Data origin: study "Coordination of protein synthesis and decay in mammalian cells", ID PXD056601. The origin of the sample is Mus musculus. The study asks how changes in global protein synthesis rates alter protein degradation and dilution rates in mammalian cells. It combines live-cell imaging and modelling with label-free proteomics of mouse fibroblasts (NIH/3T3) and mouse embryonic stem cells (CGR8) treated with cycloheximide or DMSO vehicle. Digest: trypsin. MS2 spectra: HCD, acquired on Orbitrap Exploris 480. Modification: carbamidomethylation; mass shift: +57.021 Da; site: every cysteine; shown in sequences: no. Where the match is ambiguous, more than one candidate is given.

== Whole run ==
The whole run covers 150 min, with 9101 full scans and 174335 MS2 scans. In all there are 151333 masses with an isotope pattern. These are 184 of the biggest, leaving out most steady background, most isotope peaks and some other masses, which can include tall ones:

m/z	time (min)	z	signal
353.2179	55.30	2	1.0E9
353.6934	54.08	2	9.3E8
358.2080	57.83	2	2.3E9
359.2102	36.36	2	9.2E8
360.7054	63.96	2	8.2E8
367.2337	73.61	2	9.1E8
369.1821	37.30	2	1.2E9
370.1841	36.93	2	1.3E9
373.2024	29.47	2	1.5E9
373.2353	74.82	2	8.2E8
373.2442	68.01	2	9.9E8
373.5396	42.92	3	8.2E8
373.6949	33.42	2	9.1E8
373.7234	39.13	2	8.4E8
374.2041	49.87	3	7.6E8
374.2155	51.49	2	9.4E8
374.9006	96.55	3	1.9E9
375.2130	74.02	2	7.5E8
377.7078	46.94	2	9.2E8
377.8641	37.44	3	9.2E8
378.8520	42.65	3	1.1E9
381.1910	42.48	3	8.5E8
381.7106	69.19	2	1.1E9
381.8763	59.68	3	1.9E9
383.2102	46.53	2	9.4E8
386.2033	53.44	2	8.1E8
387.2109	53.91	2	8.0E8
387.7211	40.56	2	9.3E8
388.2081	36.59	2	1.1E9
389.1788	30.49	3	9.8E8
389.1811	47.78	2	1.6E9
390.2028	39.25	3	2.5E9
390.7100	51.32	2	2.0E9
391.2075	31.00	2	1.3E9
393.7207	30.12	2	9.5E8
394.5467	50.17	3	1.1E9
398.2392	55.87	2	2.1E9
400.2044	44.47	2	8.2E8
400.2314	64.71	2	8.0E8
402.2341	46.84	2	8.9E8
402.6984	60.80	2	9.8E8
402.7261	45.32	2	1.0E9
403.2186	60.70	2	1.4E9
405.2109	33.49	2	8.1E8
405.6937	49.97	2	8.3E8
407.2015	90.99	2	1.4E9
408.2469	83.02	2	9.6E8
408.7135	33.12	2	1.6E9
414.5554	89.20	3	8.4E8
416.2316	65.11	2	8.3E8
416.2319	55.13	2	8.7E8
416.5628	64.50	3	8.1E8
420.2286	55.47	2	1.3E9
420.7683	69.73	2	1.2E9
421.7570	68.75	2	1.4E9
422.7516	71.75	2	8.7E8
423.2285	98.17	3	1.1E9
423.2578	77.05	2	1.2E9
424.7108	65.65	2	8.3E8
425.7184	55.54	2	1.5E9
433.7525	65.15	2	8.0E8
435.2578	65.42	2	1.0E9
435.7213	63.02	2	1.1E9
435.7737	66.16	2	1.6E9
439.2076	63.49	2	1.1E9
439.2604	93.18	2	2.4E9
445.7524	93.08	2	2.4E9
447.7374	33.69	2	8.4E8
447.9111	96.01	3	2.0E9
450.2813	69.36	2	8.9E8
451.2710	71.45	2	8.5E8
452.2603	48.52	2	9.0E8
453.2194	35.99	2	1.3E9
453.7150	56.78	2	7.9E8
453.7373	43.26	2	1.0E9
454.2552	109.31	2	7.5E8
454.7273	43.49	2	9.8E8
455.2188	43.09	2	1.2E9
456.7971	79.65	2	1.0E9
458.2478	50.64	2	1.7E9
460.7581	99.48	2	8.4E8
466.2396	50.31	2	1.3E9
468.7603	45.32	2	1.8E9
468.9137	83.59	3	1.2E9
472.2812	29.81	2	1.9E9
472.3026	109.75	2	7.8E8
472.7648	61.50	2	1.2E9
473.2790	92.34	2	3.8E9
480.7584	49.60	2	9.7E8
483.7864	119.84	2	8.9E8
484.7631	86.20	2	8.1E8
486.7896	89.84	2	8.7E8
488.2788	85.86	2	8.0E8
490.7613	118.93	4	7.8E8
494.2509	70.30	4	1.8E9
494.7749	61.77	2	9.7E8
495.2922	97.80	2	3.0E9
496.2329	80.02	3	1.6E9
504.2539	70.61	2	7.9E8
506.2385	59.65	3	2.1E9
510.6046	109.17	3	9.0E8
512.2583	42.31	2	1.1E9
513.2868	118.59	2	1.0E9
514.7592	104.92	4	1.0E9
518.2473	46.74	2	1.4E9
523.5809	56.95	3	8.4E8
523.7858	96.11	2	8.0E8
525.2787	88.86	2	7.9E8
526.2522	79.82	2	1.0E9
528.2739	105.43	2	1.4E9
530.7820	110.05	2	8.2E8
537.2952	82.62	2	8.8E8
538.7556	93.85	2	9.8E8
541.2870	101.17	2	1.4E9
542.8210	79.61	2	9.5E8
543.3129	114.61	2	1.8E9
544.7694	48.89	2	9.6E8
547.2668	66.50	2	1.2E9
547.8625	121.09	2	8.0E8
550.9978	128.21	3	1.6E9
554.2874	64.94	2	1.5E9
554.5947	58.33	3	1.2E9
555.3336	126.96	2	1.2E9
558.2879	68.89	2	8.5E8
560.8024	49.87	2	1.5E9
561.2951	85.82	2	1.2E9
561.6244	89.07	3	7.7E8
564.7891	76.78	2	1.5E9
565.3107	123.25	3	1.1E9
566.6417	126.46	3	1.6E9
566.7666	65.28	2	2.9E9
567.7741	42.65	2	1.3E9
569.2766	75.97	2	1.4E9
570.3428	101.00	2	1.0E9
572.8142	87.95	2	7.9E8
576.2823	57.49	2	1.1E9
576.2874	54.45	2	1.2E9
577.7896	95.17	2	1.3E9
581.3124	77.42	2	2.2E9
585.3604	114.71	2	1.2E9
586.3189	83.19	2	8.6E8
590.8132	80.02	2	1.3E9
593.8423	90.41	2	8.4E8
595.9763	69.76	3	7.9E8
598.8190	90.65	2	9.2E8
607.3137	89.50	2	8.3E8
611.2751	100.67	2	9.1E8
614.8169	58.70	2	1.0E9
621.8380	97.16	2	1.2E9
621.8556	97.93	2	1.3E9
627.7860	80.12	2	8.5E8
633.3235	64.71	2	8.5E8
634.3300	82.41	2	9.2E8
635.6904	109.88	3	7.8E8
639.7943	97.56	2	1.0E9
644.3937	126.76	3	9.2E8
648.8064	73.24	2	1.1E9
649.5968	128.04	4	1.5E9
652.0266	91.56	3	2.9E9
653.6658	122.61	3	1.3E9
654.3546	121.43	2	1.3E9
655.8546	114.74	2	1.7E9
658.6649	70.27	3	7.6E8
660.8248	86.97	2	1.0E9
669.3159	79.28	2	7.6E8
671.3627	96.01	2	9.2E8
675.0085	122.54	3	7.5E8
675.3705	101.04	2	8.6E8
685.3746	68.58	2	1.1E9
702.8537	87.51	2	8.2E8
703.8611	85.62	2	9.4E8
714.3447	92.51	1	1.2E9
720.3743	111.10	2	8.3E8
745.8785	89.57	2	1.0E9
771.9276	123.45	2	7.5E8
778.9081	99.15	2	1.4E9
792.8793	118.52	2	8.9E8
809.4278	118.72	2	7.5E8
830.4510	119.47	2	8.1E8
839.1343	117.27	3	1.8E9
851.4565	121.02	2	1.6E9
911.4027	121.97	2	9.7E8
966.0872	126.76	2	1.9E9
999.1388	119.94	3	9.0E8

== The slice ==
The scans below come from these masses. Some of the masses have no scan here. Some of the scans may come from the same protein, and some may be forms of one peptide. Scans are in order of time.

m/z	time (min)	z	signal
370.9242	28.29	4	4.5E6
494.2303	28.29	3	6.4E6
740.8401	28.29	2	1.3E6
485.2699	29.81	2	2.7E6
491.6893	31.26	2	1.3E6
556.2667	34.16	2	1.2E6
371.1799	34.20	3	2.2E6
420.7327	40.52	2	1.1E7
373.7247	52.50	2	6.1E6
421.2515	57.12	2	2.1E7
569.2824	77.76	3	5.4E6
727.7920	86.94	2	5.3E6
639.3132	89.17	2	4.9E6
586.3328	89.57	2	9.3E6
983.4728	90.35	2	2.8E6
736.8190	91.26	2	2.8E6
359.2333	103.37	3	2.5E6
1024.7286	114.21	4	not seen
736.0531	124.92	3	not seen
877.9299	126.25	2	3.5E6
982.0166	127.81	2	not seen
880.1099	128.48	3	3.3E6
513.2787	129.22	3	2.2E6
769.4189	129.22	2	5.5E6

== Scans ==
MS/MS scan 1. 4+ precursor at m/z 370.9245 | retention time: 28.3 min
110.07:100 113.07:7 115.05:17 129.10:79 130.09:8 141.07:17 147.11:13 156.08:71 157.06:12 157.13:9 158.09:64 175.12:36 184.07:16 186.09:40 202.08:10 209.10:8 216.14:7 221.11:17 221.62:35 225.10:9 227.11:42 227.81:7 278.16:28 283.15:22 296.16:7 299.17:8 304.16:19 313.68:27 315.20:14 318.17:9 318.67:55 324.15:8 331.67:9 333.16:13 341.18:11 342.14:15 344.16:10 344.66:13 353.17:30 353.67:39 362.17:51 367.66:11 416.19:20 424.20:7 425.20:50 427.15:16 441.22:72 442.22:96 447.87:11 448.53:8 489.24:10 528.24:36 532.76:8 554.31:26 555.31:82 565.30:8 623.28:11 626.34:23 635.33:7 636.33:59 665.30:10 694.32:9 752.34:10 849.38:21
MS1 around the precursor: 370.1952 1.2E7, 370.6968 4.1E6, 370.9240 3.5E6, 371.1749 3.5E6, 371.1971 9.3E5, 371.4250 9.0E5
Peak assignments: y1 156.08, y2 227.11, y3 342.14, y5 528.24, y6 665.30, y6++ 333.16, y7 752.34, y8 849.38, y8++ 425.20, y9++ 489.24, y10++ 532.76, b2 202.08, y2-H2O 209.10, y6-H2O++ 324.15, y7-H2O++ 367.66, y8-H2O++ 416.19, b2-H2O 184.07, internal-PSHSVD 623.28, immonium H 110.07
Best candidate: SNNTSKPSHSVDAH [99%]
From: Histone-binding protein RBBP4 (Rbbp4, Q60972)

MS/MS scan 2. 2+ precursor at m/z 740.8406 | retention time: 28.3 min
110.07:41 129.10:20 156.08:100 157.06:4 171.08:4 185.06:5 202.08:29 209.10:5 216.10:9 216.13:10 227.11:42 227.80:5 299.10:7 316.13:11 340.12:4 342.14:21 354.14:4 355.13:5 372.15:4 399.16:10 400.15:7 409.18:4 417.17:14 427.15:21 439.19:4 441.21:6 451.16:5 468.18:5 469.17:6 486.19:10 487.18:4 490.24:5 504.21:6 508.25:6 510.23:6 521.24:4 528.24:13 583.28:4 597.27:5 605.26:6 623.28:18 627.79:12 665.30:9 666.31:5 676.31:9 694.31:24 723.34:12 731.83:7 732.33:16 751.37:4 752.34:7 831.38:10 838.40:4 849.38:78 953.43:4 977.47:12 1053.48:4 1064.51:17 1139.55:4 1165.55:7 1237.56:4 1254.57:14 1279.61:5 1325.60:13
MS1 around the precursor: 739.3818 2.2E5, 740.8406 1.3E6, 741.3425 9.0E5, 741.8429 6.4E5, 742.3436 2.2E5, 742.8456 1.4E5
The same neutral mass as scan 1, in a different charge state and at about the same time. Shared peaks include scan 1's b2, y1, y2, y3, y5, y6, y7 and y8.
Peak assignments: y1 156.08, y2 227.11, y3 342.14, y4 441.21, y5 528.24, y6 665.30, y7 752.34, y8 849.38, y9 977.47, y10 1064.51, y11 1165.55, y11++ 583.28, y12 1279.61, b2 202.08, b3 316.13, b4 417.17, b5 504.21, b9 953.43, b11 1139.55, b12 1254.57, b12++ 627.79, b13 1325.60, y2-H2O 209.10, y5-H2O 510.23, y8-H2O 831.38, b2-NH3 185.06, b3-NH3 299.10, b4-H2O 399.16, b4-NH3 400.15, b5-H2O 486.19, b5-NH3 487.18, prec-H2O++ 731.83, prec-NH3++ 732.33, internal-NT 216.10, internal-SK 216.13, internal-PSHS 409.18, internal-HSVD 439.19, internal-PSHSV 508.25, internal-PSHSVD 623.28, immonium H 110.07
Best candidate: SNNTSKPSHSVDAH [99%]
From: Histone-binding protein RBBP4 (Rbbp4, Q60972)

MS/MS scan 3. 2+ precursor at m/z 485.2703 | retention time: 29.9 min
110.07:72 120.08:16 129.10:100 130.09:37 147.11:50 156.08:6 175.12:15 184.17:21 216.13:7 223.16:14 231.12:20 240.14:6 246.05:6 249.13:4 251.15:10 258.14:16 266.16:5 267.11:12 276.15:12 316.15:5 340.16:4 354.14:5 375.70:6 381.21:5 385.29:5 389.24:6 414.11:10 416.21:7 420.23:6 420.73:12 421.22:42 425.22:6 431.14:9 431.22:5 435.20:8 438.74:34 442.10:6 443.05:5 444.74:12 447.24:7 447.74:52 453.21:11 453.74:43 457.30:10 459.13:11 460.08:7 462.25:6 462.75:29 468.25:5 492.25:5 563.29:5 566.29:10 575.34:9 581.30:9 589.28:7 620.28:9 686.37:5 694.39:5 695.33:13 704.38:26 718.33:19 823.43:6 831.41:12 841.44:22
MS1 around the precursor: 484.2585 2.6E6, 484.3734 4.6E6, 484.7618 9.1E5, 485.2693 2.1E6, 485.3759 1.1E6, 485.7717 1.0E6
Peak assignments: y1 147.11, y2 276.15, y3 389.24, y5 575.34, y6 704.38, y7 841.44, y7++ 421.22, b2 266.16, b5 581.30, b6 694.39, b7 823.43, y1-H2O 129.10, y1-NH3 130.09, y2-H2O 258.14, y6-H2O 686.37, b2-NH3 249.13, b5-H2O 563.29, internal-ESV 316.15, internal-HESV 453.21, immonium H 110.07
Best candidate: KHESVIEK [99%]
From: Nucleolar complex protein 3 homolog (Noc3l, Q8VI84)

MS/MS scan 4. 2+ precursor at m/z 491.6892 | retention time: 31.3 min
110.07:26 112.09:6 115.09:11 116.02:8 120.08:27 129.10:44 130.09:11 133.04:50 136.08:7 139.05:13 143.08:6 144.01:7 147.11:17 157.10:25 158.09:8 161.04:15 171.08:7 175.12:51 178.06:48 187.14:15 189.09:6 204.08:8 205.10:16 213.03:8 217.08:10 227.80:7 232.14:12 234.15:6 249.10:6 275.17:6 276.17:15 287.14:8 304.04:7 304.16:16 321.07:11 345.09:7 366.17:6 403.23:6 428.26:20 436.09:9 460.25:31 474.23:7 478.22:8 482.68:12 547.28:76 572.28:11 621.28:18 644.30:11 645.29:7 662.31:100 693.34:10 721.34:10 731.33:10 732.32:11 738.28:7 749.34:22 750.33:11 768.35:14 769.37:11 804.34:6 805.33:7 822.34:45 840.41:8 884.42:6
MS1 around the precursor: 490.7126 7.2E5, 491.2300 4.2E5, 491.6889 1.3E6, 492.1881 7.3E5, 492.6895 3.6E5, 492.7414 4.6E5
Peak assignments: y1 175.12, y2 304.16, y3 403.23, y4 460.25, y5 547.28, y6 662.31, y7 822.34, b2 321.07, b3 436.09, y1-NH3 158.09, y2-NH3 287.14, y6-H2O 644.30, y7-H2O 804.34, a1 133.04, prec-H2O++ 482.68, internal-GV-CO 129.10, internal-GV 157.10, immonium R-NH3 112.09
Best candidate: CCDSGVER [99%]
From: E3 ubiquitin-protein ligase listerin (Ltn1, Q6A009)

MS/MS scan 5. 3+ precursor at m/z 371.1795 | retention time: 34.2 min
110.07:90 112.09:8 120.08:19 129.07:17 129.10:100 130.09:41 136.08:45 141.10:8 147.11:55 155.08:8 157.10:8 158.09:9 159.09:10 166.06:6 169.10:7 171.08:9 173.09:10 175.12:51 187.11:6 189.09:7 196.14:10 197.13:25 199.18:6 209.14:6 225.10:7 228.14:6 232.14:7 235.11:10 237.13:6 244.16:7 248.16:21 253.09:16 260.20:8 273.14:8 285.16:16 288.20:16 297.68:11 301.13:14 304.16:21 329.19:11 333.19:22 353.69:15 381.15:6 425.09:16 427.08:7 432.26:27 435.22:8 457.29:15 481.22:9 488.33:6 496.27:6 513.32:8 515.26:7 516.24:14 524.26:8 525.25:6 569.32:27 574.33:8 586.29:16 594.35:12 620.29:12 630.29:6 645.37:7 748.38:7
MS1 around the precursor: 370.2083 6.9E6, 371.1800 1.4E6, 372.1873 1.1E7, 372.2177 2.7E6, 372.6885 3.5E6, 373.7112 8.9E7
Peak assignments: y1 147.11, y2 248.16, y5 620.29, y6 748.38, y1-H2O 129.10, y1-NH3 130.09, y3-H2O++ 173.09, a2 189.09, immonium F 120.08
Best candidate: TDFKEQDTK [98%]
From: E3 ubiquitin-protein ligase listerin (Ltn1, Q6A009)

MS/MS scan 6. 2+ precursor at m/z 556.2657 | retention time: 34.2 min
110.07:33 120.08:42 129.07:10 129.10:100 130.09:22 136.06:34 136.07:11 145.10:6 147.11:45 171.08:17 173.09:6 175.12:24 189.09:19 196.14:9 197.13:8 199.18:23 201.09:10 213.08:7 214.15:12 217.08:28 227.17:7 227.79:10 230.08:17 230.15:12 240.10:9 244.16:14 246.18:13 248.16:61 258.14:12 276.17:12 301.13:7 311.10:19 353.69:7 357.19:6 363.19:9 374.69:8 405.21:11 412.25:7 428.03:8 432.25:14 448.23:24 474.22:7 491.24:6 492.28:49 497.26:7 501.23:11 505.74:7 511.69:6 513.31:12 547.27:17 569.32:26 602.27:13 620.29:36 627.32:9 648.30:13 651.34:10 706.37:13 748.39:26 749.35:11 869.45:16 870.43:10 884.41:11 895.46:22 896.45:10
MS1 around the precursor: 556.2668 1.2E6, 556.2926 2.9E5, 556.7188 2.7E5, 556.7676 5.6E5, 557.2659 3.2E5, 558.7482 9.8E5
The same neutral mass as scan 5, in a different charge state and at about the same time. Recurring here: that scan's y1, y2, y5 and y6.
Peak assignments: y1 147.11, y2 248.16, y3 363.19, y4 491.24, y5 620.29, y6 748.39, y6++ 374.69, y7 895.46, y7++ 448.23, y8++ 505.74, b2 217.08, b6 749.35, y1-H2O 129.10, y1-NH3 130.09, y2-H2O 230.15, y4-NH3 474.22, y5-H2O 602.27, a2 189.09, prec-H2O++ 547.27, internal-FKE 405.21, internal-KEQD 501.23, immonium F 120.08
Best candidate: TDFKEQDTK [99%]
From: E3 ubiquitin-protein ligase listerin (Ltn1, Q6A009)

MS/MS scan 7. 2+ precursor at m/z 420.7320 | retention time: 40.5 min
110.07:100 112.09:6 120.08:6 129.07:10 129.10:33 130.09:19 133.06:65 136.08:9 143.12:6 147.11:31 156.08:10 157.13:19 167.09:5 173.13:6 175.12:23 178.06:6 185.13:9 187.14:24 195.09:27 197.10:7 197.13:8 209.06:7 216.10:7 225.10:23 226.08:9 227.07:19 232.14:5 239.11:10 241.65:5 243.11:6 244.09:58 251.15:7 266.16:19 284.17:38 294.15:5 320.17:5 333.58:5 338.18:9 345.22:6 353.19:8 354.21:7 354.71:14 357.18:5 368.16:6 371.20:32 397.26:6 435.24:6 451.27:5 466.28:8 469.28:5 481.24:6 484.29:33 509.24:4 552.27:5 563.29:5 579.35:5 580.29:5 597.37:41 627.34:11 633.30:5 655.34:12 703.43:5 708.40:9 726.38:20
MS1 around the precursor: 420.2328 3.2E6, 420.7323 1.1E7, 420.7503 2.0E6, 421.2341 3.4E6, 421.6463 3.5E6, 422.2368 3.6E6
Peak assignments: y1 147.11, y2 284.17, y3 371.20, y4 484.29, y5 597.37, b2 244.09, b3 357.18, y1-H2O 129.10, y1-NH3 130.09, y2-H2O 266.16, y3-H2O 353.19, y4-H2O 466.28, y6-NH3 708.40, y6-H2O++ 354.21, y6-NH3++ 354.71, b2-H2O 226.08, b2-NH3 227.07, a2 216.10, internal-SH-CO 197.10, internal-SH 225.10, internal-LSH-H2O 320.17, internal-LSH 338.18, internal-LLSH 451.27, immonium H 110.07
Best candidate: DQLLSHK [99%]
From: E3 ubiquitin-protein ligase listerin (Ltn1, Q6A009)

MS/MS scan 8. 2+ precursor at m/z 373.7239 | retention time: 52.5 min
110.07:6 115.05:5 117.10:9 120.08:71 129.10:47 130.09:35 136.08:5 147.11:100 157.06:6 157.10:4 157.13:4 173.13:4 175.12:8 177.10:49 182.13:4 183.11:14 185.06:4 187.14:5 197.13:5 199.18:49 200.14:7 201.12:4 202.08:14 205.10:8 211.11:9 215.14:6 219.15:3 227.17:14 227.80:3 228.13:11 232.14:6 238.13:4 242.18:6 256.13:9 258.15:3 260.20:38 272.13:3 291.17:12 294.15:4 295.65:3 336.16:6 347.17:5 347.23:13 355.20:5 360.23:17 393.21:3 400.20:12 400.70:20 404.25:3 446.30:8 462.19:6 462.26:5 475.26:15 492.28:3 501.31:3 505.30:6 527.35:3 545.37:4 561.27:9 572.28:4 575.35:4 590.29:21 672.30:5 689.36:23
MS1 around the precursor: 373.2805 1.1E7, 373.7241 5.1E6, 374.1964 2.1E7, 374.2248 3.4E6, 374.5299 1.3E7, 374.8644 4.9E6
Peak assignments: y1 147.11, y2 260.20, y3 347.23, y4 446.30, y5 545.37, b2 202.08, y1-H2O 129.10, y1-NH3 130.09, y2-H2O 242.18, y4-NH3++ 215.14, y5-H2O 527.35, b2-NH3 185.06
Best candidate: SNVVSLK [99%]
From: Nucleolar complex protein 3 homolog (Noc3l, Q8VI84)
Probable second peptide in the scan: GFVQVDDGRK (3+), giving b2 205.10, y3 360.23, y4 475.26, y5 590.29, y6 689.36

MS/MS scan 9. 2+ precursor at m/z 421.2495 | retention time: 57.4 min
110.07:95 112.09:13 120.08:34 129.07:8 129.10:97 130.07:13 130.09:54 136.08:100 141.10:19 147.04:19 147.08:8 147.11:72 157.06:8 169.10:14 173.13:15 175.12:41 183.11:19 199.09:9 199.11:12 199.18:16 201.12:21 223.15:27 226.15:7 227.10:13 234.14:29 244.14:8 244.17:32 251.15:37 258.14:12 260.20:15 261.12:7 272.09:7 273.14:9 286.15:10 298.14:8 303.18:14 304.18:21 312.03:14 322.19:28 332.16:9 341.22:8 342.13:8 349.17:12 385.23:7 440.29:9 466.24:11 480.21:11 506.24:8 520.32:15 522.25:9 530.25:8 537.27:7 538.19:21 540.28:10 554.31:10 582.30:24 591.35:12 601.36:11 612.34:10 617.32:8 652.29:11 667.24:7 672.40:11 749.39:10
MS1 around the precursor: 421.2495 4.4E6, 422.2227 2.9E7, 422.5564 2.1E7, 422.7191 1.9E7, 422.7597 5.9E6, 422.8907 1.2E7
Peak assignments: y1 147.11, y2 260.20, y4 520.32, y5 591.35, b2 251.15, b3 322.19, b5 582.30, y1-H2O 129.10, y1-NH3 130.09, b3-H2O 304.18, a2 223.15, a5 554.31, internal-APY 332.16, immonium H 110.07, immonium Y 136.08
Best candidate: HLAPYLK [95%]
From: E3 ubiquitin-protein ligase listerin (Ltn1, Q6A009)

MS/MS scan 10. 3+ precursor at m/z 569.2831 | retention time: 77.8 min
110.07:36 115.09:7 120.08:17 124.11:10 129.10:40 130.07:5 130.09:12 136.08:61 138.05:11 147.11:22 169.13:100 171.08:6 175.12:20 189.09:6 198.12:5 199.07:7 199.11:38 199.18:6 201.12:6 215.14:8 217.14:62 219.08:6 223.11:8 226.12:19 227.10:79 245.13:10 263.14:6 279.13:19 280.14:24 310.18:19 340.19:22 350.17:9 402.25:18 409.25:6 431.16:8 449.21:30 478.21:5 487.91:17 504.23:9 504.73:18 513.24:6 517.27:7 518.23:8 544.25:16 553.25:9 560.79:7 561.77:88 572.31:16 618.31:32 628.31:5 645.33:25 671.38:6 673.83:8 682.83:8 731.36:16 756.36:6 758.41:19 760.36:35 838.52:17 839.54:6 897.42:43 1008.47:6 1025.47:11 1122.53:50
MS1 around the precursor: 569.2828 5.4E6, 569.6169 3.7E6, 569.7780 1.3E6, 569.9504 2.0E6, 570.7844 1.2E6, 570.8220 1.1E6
Peak assignments: y1 175.12, y3 402.25, y4 517.27, y5 645.33, y6 760.36, y7 897.42, y7++ 449.21, y8 1025.47, y8++ 513.24, y9 1122.53, y9++ 561.77, y10++ 618.31, y11++ 682.83, y12++ 731.36, y12+++ 487.91, b2 245.13, y5-NH3 628.31, y8-H2O++ 504.23, y8-NH3++ 504.73, y9-NH3++ 553.25, y11-H2O++ 673.83, a2 217.14, internal-PQ-CO 198.12, internal-PE-CO 199.11, internal-PQ 226.12, internal-PE 227.10, internal-PEL 340.19, immonium H 110.07
Best candidate: LMPELPQHDQDNLR [99%]
From: E3 ubiquitin-protein ligase listerin (Ltn1, Q6A009)

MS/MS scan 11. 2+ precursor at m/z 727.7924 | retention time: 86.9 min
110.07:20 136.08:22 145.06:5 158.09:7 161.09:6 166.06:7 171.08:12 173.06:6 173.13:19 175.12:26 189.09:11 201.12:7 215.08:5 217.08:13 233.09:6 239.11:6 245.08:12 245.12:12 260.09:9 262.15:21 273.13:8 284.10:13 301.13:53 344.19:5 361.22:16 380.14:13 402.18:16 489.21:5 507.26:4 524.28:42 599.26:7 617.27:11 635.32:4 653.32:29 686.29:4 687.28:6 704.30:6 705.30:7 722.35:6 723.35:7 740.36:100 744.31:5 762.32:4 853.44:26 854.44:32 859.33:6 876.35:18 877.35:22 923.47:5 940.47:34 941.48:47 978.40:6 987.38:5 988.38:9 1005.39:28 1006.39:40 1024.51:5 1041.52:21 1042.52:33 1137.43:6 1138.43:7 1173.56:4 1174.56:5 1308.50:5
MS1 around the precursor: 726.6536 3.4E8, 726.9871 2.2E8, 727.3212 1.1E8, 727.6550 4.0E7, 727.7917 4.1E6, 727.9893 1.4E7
Peak assignments: nothing assigned
Best candidate: no reliable match

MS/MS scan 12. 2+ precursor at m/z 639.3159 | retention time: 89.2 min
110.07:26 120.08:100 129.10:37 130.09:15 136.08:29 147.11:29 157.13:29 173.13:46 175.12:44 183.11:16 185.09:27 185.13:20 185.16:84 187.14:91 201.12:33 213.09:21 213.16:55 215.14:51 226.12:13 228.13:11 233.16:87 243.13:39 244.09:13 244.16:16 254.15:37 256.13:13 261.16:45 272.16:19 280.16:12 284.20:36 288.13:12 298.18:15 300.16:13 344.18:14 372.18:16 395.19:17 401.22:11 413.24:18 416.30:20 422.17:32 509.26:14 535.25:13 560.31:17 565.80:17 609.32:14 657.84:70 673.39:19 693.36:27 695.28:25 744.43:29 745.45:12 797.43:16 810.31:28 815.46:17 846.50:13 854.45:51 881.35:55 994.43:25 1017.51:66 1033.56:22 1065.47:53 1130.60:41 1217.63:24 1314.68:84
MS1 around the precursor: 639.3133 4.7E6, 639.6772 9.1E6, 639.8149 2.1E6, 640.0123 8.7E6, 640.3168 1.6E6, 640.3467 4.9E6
Peak assignments: y1 147.11, y3 422.17, y4 535.25, y5 695.28, y6 810.31, y7 881.35, y8 994.43, y9 1065.47, b2 213.16, b3 284.20, y1-H2O 129.10, y1-NH3 130.09, a2 185.16, internal-LAD 300.16
Best candidate: LVALADCLCDK [99%]
From: E3 ubiquitin-protein ligase listerin (Ltn1, Q6A009)
Probable second peptide in the scan: IFASIAPSIYGHEDIKR (3+), giving y1 175.12, b2 261.16, y3 416.30, y6 797.43, y7 854.45, y8 1017.51, y10 1217.63, y11 1314.68

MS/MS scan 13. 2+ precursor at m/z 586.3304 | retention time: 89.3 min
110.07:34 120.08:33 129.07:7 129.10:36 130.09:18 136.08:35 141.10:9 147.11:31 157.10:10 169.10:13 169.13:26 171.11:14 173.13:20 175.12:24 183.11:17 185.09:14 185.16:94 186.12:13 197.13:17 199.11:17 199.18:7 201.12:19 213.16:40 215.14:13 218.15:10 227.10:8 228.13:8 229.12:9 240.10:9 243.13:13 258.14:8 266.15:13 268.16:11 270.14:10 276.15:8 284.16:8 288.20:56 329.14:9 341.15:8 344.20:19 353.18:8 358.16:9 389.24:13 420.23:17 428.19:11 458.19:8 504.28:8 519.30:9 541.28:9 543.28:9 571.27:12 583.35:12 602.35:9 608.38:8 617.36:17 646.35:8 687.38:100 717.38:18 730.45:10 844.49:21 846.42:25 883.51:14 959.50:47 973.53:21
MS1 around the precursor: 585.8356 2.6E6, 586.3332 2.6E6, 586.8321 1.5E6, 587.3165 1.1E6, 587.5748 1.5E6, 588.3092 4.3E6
Peak assignments: y1 147.11, y2 276.15, y3 389.24, y5 602.35, y6 717.38, y7 846.42, y8 959.50, b2 213.16, y1-H2O 129.10, y1-NH3 130.09, y2-H2O 258.14, a2 185.16, internal-DNV 329.14, internal-LED 358.16, internal-EDNV 458.19
Best candidate: LVLEDNVLEK [99%]
From: E3 ubiquitin-protein ligase listerin (Ltn1, Q6A009)
Probable second peptide in the scan: LSSPVPAVCLK (2+), giving b2 201.12, y3 420.23, y4 519.30, y6 687.38, y8 883.51

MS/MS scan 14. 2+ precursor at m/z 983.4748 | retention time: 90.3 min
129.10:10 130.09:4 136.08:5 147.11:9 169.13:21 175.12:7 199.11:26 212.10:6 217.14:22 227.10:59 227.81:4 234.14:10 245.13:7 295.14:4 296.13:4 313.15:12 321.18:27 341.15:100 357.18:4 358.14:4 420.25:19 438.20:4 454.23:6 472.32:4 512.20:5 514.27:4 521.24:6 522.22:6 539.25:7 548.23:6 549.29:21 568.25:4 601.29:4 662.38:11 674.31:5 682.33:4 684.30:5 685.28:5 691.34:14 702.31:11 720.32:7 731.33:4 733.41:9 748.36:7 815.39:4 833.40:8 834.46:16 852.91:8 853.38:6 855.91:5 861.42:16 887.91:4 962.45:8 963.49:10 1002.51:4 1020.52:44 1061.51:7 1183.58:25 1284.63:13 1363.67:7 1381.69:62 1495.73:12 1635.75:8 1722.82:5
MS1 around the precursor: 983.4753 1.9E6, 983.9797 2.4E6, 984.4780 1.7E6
Peak assignments: y1 147.11, y2 234.14, y3 321.18, y4 420.25, y5 549.29, y6 662.38, y7 733.41, y8 834.46, y9 963.49, y10 1020.52, y11 1183.58, y12 1284.63, y13 1381.69, y13++ 691.34, y14 1495.73, y14++ 748.36, y16++ 861.42, b2 245.13, y1-H2O 129.10, y1-NH3 130.09, y10-H2O 1002.51, y13-H2O 1363.67, y16-NH3++ 852.91, b5-NH3 568.25, a2 217.14, internal-PT 199.11, internal-NP 212.10, internal-PE 227.10, internal-NPT-H2O 295.14, internal-NPT 313.15, internal-PEN 341.15, internal-MPE 358.14, internal-PENP 438.20, internal-PENPT 539.25, internal-PENPTY 702.31, immonium Y 136.08
Best candidate: LMPENPTYGETAIEVSSK [99%]
From: E3 ubiquitin-protein ligase listerin (Ltn1, Q6A009)

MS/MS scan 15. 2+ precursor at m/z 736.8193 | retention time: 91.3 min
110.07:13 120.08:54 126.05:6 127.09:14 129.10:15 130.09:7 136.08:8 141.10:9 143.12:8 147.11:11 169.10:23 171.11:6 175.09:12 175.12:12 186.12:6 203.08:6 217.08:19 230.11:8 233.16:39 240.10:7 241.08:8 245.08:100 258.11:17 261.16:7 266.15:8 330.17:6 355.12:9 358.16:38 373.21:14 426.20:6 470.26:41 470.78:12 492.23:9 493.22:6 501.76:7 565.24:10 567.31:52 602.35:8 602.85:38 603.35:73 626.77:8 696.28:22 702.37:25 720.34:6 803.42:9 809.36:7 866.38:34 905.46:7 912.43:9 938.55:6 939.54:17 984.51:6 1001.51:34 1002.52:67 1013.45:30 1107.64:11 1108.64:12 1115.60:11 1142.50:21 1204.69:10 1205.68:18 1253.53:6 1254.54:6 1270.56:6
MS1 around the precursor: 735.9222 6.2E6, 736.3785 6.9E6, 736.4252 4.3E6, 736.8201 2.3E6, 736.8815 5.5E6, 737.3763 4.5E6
Peak assignments: y1 175.12, y4 565.24, y5 696.28, y6 809.36, y7 866.38, y8 1013.45, y9 1142.50, y10 1270.56, b2 203.08, y10-NH3 1253.53, y10-H2O++ 626.77, a2 175.09, immonium F 120.08, y10-NH3 isotope 1254.54
Best candidate: AMQEFGIMCTER [99%]
From: E3 ubiquitin-protein ligase listerin (Ltn1, Q6A009)

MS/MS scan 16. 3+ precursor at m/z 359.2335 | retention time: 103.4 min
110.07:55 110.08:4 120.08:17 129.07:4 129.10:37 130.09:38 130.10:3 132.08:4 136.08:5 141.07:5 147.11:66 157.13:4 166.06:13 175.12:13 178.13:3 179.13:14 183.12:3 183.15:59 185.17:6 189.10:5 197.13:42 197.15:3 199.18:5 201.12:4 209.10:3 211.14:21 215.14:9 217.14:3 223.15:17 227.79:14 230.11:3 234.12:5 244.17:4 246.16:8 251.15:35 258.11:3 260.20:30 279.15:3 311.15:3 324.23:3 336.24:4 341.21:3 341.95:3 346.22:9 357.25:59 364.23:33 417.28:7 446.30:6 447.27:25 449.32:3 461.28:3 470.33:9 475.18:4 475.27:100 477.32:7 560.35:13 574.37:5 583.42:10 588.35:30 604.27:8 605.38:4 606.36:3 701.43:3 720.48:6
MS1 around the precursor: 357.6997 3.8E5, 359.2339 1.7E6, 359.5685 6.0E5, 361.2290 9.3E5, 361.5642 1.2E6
Peak assignments: y1 147.11, y2 260.20, y3 357.25, y3++ 179.13, y4 470.33, y5 583.42, y6 720.48, y7++ 417.28, b5 606.36, y1-H2O 129.10, y1-NH3 130.09, b4-H2O 475.27, b5-H2O 588.35, b6-H2O 701.43, a2 215.14, internal-LP-CO 183.15, internal-LP 211.14, internal-IH-CO 223.15, internal-IH 251.15, internal-LLP 324.23, internal-LIH 364.23, internal-LIHL 477.32, immonium H 110.07
Best candidate: ELIHLLPIK [99%]
From: Nucleolar complex protein 3 homolog (Noc3l, Q8VI84)

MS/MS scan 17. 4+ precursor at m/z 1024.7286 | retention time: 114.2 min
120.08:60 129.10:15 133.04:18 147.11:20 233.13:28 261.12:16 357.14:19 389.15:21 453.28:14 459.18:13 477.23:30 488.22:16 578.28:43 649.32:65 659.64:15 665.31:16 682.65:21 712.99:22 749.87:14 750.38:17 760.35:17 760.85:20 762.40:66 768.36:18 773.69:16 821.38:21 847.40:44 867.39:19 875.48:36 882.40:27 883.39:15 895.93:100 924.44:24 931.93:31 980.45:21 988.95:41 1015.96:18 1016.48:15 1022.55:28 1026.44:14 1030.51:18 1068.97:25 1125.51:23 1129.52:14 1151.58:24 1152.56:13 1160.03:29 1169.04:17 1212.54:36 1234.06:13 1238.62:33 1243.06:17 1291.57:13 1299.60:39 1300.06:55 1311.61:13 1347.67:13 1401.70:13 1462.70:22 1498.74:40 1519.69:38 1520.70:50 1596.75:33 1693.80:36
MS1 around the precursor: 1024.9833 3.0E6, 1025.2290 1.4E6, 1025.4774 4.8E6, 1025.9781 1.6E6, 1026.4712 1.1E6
Peak assignments: y1 147.11, y5 477.23, y6 578.28, y7 649.32, y8 762.40, y9 875.48, y10 1022.55, y12 1238.62, y13 1401.70, y14 1498.74, y14++ 749.87, y25+++ 924.44, b17++ 882.40, b18++ 931.93, b19++ 988.95, b19+++ 659.64, b20++ 1068.97, b20+++ 712.99, b21++ 1125.51, b22++ 1169.04, b24++ 1299.60, y1-H2O 129.10, b19-NH3++ 980.45, b22-H2O++ 1160.03, b23-NH3++ 1234.06, internal-PY-CO 233.13, internal-PY 261.12, immonium F 120.08, immonium C(cam) 133.04, y14++ isotope 750.38
Best candidate: SNNTSKPSHSVDAHTAEVNCLSFNPYSEFILATGSADK [90%]
From: Histone-binding protein RBBP4 (Rbbp4, Q60972)
Probable second peptide in the scan: DSGPPPSTVSEAEFEEIMK (2+), giving b4 357.14, y10 1212.54, y11 1311.61, y14 1596.75, y15 1693.80

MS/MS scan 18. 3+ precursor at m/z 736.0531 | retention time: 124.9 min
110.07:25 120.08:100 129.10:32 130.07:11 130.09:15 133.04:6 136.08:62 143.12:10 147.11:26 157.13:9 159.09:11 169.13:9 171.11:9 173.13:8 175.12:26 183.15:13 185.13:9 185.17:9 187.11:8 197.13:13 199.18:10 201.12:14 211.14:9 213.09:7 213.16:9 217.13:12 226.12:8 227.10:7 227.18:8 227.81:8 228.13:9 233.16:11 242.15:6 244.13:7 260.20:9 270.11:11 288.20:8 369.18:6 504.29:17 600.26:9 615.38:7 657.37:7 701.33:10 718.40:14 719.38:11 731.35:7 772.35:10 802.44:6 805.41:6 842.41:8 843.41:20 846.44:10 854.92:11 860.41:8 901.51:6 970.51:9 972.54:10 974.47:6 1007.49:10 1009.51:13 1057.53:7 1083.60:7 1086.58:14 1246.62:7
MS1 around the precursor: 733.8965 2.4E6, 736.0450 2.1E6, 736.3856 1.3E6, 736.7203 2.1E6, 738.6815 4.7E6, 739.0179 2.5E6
Peak assignments: y1 147.11, y2 260.20, y5 615.38, y8 972.54, y9 1086.58, b2 244.13, b4 504.29, b8 860.41, b9 1007.49, y1-H2O 129.10, y1-NH3 130.09, y15-NH3++ 843.41, b2-H2O 226.12, b2-NH3 227.10, b8-H2O 842.41, internal-PGD 270.11, immonium F 120.08
Best candidate: DKFLPGDSFLNEDLNQLIK [99%]
From: Nucleolar complex protein 3 homolog (Noc3l, Q8VI84)

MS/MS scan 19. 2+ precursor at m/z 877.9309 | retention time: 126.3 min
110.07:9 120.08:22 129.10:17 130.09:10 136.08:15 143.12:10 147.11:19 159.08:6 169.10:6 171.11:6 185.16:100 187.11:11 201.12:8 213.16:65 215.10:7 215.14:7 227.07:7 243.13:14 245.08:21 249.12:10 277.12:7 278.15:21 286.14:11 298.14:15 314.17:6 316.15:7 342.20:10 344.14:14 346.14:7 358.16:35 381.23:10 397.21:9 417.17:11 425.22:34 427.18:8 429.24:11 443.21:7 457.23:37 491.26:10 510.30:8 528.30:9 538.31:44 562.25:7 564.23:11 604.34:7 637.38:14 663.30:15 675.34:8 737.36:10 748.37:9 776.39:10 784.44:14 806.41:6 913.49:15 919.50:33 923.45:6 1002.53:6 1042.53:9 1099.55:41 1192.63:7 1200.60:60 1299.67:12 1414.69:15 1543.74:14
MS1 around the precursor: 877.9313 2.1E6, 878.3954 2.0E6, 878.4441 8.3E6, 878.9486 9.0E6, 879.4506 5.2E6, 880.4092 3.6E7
Peak assignments: y1 147.11, y4 491.26, y5 604.34, y8 919.50, y10 1192.63, b2 277.12, y1-H2O 129.10, y1-NH3 130.09, b3-H2O 346.14, a2 249.12, immonium F 120.08
Best candidate: EFSAQCIPAFLGWTK [90%]
From: E3 ubiquitin-protein ligase listerin (Ltn1, Q6A009)
Probable second peptide in the scan: VLEDVTGEEFVLFMK (2+), giving b2 213.16, y2 278.15, b3 342.20, y3 425.22, b4 457.23, y4 538.31, y5 637.38, y6 784.44, y7 913.49, y8 1042.53, y9 1099.55, y10 1200.60, y11 1299.67, y12 1414.69, y13 1543.74

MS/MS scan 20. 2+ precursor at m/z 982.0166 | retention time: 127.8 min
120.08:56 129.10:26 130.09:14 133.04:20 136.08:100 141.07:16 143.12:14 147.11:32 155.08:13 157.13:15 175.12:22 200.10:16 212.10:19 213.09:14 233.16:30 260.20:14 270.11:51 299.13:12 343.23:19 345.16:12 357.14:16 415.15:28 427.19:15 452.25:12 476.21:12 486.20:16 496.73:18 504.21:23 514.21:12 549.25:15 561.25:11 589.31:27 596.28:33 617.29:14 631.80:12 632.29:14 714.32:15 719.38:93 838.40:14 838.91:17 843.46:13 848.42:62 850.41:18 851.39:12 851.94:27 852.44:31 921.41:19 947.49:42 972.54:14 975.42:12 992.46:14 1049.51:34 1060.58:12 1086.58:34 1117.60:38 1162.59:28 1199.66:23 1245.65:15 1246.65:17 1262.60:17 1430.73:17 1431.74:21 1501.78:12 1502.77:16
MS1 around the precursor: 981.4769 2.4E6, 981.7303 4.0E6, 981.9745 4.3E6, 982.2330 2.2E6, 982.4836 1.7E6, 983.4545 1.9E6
Against scan 18, the neutral mass is about 243.12 Da lighter. The peaks in common include scan 18's y1, y2, y8 and y9. Moved by the same mass: scan 18's b8 to 617.29 (b6 here).
Peak assignments: y1 147.11, y2 260.20, y8 972.54, y9 1086.58, y10 1199.66, y15++ 851.94, b6 617.29, y1-H2O 129.10, y1-NH3 130.09, a2 233.16, immonium F 120.08, y15++ isotope 852.44
Best candidate: FLPGDSFLNEDLNQLIK [90%]
From: Nucleolar complex protein 3 homolog (Noc3l, Q8VI84)
Probable second peptide in the scan: ALCGFTEAAAQAAYLVGVSDPNSQAGQQGLVEPTQFAR (4+), giving y1 175.12, b3 345.16, b5 549.25, y6 719.38, y7 848.42, b9 921.41, y8 947.49, b10 992.46, y9 1060.58, y10 1117.60, y13 1430.73, y14 1501.78

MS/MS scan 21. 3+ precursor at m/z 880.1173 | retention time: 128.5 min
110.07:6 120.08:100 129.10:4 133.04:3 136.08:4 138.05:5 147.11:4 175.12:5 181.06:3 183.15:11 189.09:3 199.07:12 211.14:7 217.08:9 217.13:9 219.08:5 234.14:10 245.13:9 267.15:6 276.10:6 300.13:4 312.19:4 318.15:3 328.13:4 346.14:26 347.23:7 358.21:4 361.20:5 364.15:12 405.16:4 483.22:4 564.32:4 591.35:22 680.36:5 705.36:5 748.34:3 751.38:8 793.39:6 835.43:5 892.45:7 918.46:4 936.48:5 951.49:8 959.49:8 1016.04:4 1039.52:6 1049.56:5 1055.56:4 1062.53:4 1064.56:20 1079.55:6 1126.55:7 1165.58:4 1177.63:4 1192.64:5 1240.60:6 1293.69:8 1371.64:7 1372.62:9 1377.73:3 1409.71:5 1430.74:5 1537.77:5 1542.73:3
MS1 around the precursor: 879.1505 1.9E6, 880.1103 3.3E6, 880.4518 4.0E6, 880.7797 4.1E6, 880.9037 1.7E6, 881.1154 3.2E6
Peak assignments: y1 147.11, y2 234.14, y3 347.23, y5 591.35, y6 751.38, y8 951.49, y9 1079.55, y10 1192.64, y11 1293.69, y12 1430.74, y17++ 959.49, y18++ 1016.04, y19++ 1064.56, b2 217.08, b3 364.15, y1-H2O 129.10, y9-NH3 1062.53, y15-H2O++ 835.43, y19-H2O++ 1055.56, b2-H2O 199.07, b3-H2O 346.14, a2 189.09, internal-PL-CO 183.15, internal-PL 211.14, internal-FP-CO 217.13, internal-FP 245.13, internal-PLT 312.19, internal-FPL 358.21, internal-CPF 405.16, immonium H 110.07, immonium F 120.08, immonium C(cam) 133.04
Best candidate: ESFFPLTEGSLHTIQSLCPFLSK [90%]
From: E3 ubiquitin-protein ligase listerin (Ltn1, Q6A009)

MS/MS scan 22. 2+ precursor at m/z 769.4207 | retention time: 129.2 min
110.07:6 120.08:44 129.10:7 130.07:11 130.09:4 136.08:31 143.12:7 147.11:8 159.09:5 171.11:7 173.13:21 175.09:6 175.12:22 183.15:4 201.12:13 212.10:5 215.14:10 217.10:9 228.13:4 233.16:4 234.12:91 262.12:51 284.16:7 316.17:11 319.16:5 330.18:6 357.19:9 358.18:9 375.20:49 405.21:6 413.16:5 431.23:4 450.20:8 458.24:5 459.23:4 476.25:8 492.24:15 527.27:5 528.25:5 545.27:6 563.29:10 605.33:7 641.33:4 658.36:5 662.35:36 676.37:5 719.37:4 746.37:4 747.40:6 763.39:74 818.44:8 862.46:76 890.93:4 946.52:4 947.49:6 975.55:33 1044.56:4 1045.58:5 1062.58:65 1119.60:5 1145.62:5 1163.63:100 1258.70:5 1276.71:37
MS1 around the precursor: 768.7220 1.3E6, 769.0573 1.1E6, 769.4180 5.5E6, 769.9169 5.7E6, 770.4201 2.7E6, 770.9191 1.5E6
Peak assignments: y1 175.12, y3 405.21, y4 492.24, y5 605.33, y6 662.35, y7 763.39, y8 862.46, y9 975.55, y10 1062.58, y11 1163.63, y12 1276.71, b2 262.12, b3 375.20, b4 476.25, b5 563.29, b6 676.37, y7-NH3 746.37, y10-H2O 1044.56, y11-H2O 1145.62, y12-H2O 1258.70, b3-H2O 357.19, b3-NH3 358.18, b4-H2O 458.24, b4-NH3 459.23, b5-H2O 545.27, b6-H2O 658.36, a2 234.12, internal-GL-CO 143.12, internal-GL 171.11, internal-LT 215.14, immonium F 120.08
Best candidate: NFLTSLVTGLSTER [90%]
From: E3 ubiquitin-protein ligase listerin (Ltn1, Q6A009)
Probable second peptide in the scan: SINPDEAVAYGAAVQAAILMGDK (3+), giving y1 147.11, b2 201.12, y3 319.16, y4 450.20, y7 747.40, y8 818.44, y10 1045.58

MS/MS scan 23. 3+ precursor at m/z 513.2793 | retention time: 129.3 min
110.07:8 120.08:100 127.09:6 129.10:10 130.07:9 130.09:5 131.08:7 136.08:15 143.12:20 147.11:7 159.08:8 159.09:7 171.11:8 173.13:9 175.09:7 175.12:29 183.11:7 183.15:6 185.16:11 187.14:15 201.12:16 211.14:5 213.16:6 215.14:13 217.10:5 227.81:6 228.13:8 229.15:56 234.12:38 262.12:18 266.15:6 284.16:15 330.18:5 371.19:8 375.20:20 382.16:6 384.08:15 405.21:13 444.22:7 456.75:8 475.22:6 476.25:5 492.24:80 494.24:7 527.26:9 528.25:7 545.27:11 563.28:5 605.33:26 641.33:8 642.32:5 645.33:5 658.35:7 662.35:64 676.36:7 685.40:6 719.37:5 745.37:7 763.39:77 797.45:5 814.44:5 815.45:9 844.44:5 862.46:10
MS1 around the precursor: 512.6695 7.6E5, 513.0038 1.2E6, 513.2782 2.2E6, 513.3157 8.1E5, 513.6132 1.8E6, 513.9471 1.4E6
The same neutral mass as scan 22, in a different charge state and at about the same time. Recurring here: scan 22's b6, y1, y3, y4, y5, y6, y7 and y8.
Peak assignments: y1 175.12, y3 405.21, y4 492.24, y5 605.33, y6 662.35, y7 763.39, y8 862.46, b2 262.12, b3 375.20, b4 476.25, b5 563.28, b6 676.36, y4-NH3 475.22, b5-H2O 545.27, b6-H2O 658.35, a2 234.12, internal-TG-CO 131.08, internal-GL-CO 143.12, internal-TG 159.08, internal-GL 171.11, internal-SL-CO 173.13, internal-SL-H2O 183.11, internal-LV-CO 185.16, internal-LT-CO 187.14, internal-SL 201.12, internal-LV 213.16, internal-LT 215.14, immonium F 120.08
Best candidate: NFLTSLVTGLSTER [99%]
From: E3 ubiquitin-protein ligase listerin (Ltn1, Q6A009)

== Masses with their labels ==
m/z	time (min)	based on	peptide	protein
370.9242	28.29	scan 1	SNNTSKPSHSVDAH	Rbbp4
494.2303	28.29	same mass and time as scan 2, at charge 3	SNNTSKPSHSVDAH	Rbbp4
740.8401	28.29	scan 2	SNNTSKPSHSVDAH	Rbbp4
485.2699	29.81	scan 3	KHESVIEK	Noc3l
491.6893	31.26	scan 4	CCDSGVER	Ltn1
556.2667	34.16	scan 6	TDFKEQDTK	Ltn1
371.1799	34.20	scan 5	TDFKEQDTK	Ltn1
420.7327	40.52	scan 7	DQLLSHK	Ltn1
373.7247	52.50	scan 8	SNVVSLK	Noc3l
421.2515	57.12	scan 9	HLAPYLK	Ltn1
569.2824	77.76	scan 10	LMPELPQHDQDNLR	Ltn1
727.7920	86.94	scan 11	unknown	-
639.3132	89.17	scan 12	LVALADCLCDK	Ltn1
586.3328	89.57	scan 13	LVLEDNVLEK	Ltn1
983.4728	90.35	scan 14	LMPENPTYGETAIEVSSK	Ltn1
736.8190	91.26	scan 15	AMQEFGIMCTER	Ltn1
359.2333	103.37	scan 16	ELIHLLPIK	Noc3l
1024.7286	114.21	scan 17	SNNTSKPSHSVDAHTAEVNCLSFNPYSEFILATGSADK	Rbbp4
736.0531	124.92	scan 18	DKFLPGDSFLNEDLNQLIK	Noc3l
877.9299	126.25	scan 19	EFSAQCIPAFLGWTK	Ltn1
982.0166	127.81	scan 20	FLPGDSFLNEDLNQLIK	Noc3l
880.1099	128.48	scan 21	ESFFPLTEGSLHTIQSLCPFLSK	Ltn1
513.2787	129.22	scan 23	NFLTSLVTGLSTER	Ltn1
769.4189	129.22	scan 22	NFLTSLVTGLSTER	Ltn1

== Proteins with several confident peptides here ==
- Scans 1, 2 and 17: 2 peptides of Histone-binding protein RBBP4 (Rbbp4, Q60972). These scans cover residues 259-296 of its 425 residues.
- Scans 3, 8, 16, 18 and 20: 5 peptides of Nucleolar complex protein 3 homolog (Noc3l, Q8VI84). These scans cover residues 126-133, 148-156, 326-332 and 758-776 of its 807 residues.
- Scans 4, 5, 6, 7, 9, 10, 12, 13, 14, 15, 19, 21, 22 and 23: 12 peptides of E3 ubiquitin-protein ligase listerin (Ltn1, Q6A009). These scans cover residues 83-94, 139-145, 384-397, 691-698, 745-755, 983-991, 1015-1024, 1113-1135, 1140-1154, 1357-1363, 1409-1422 and 1520-1537 of its 1767 residues.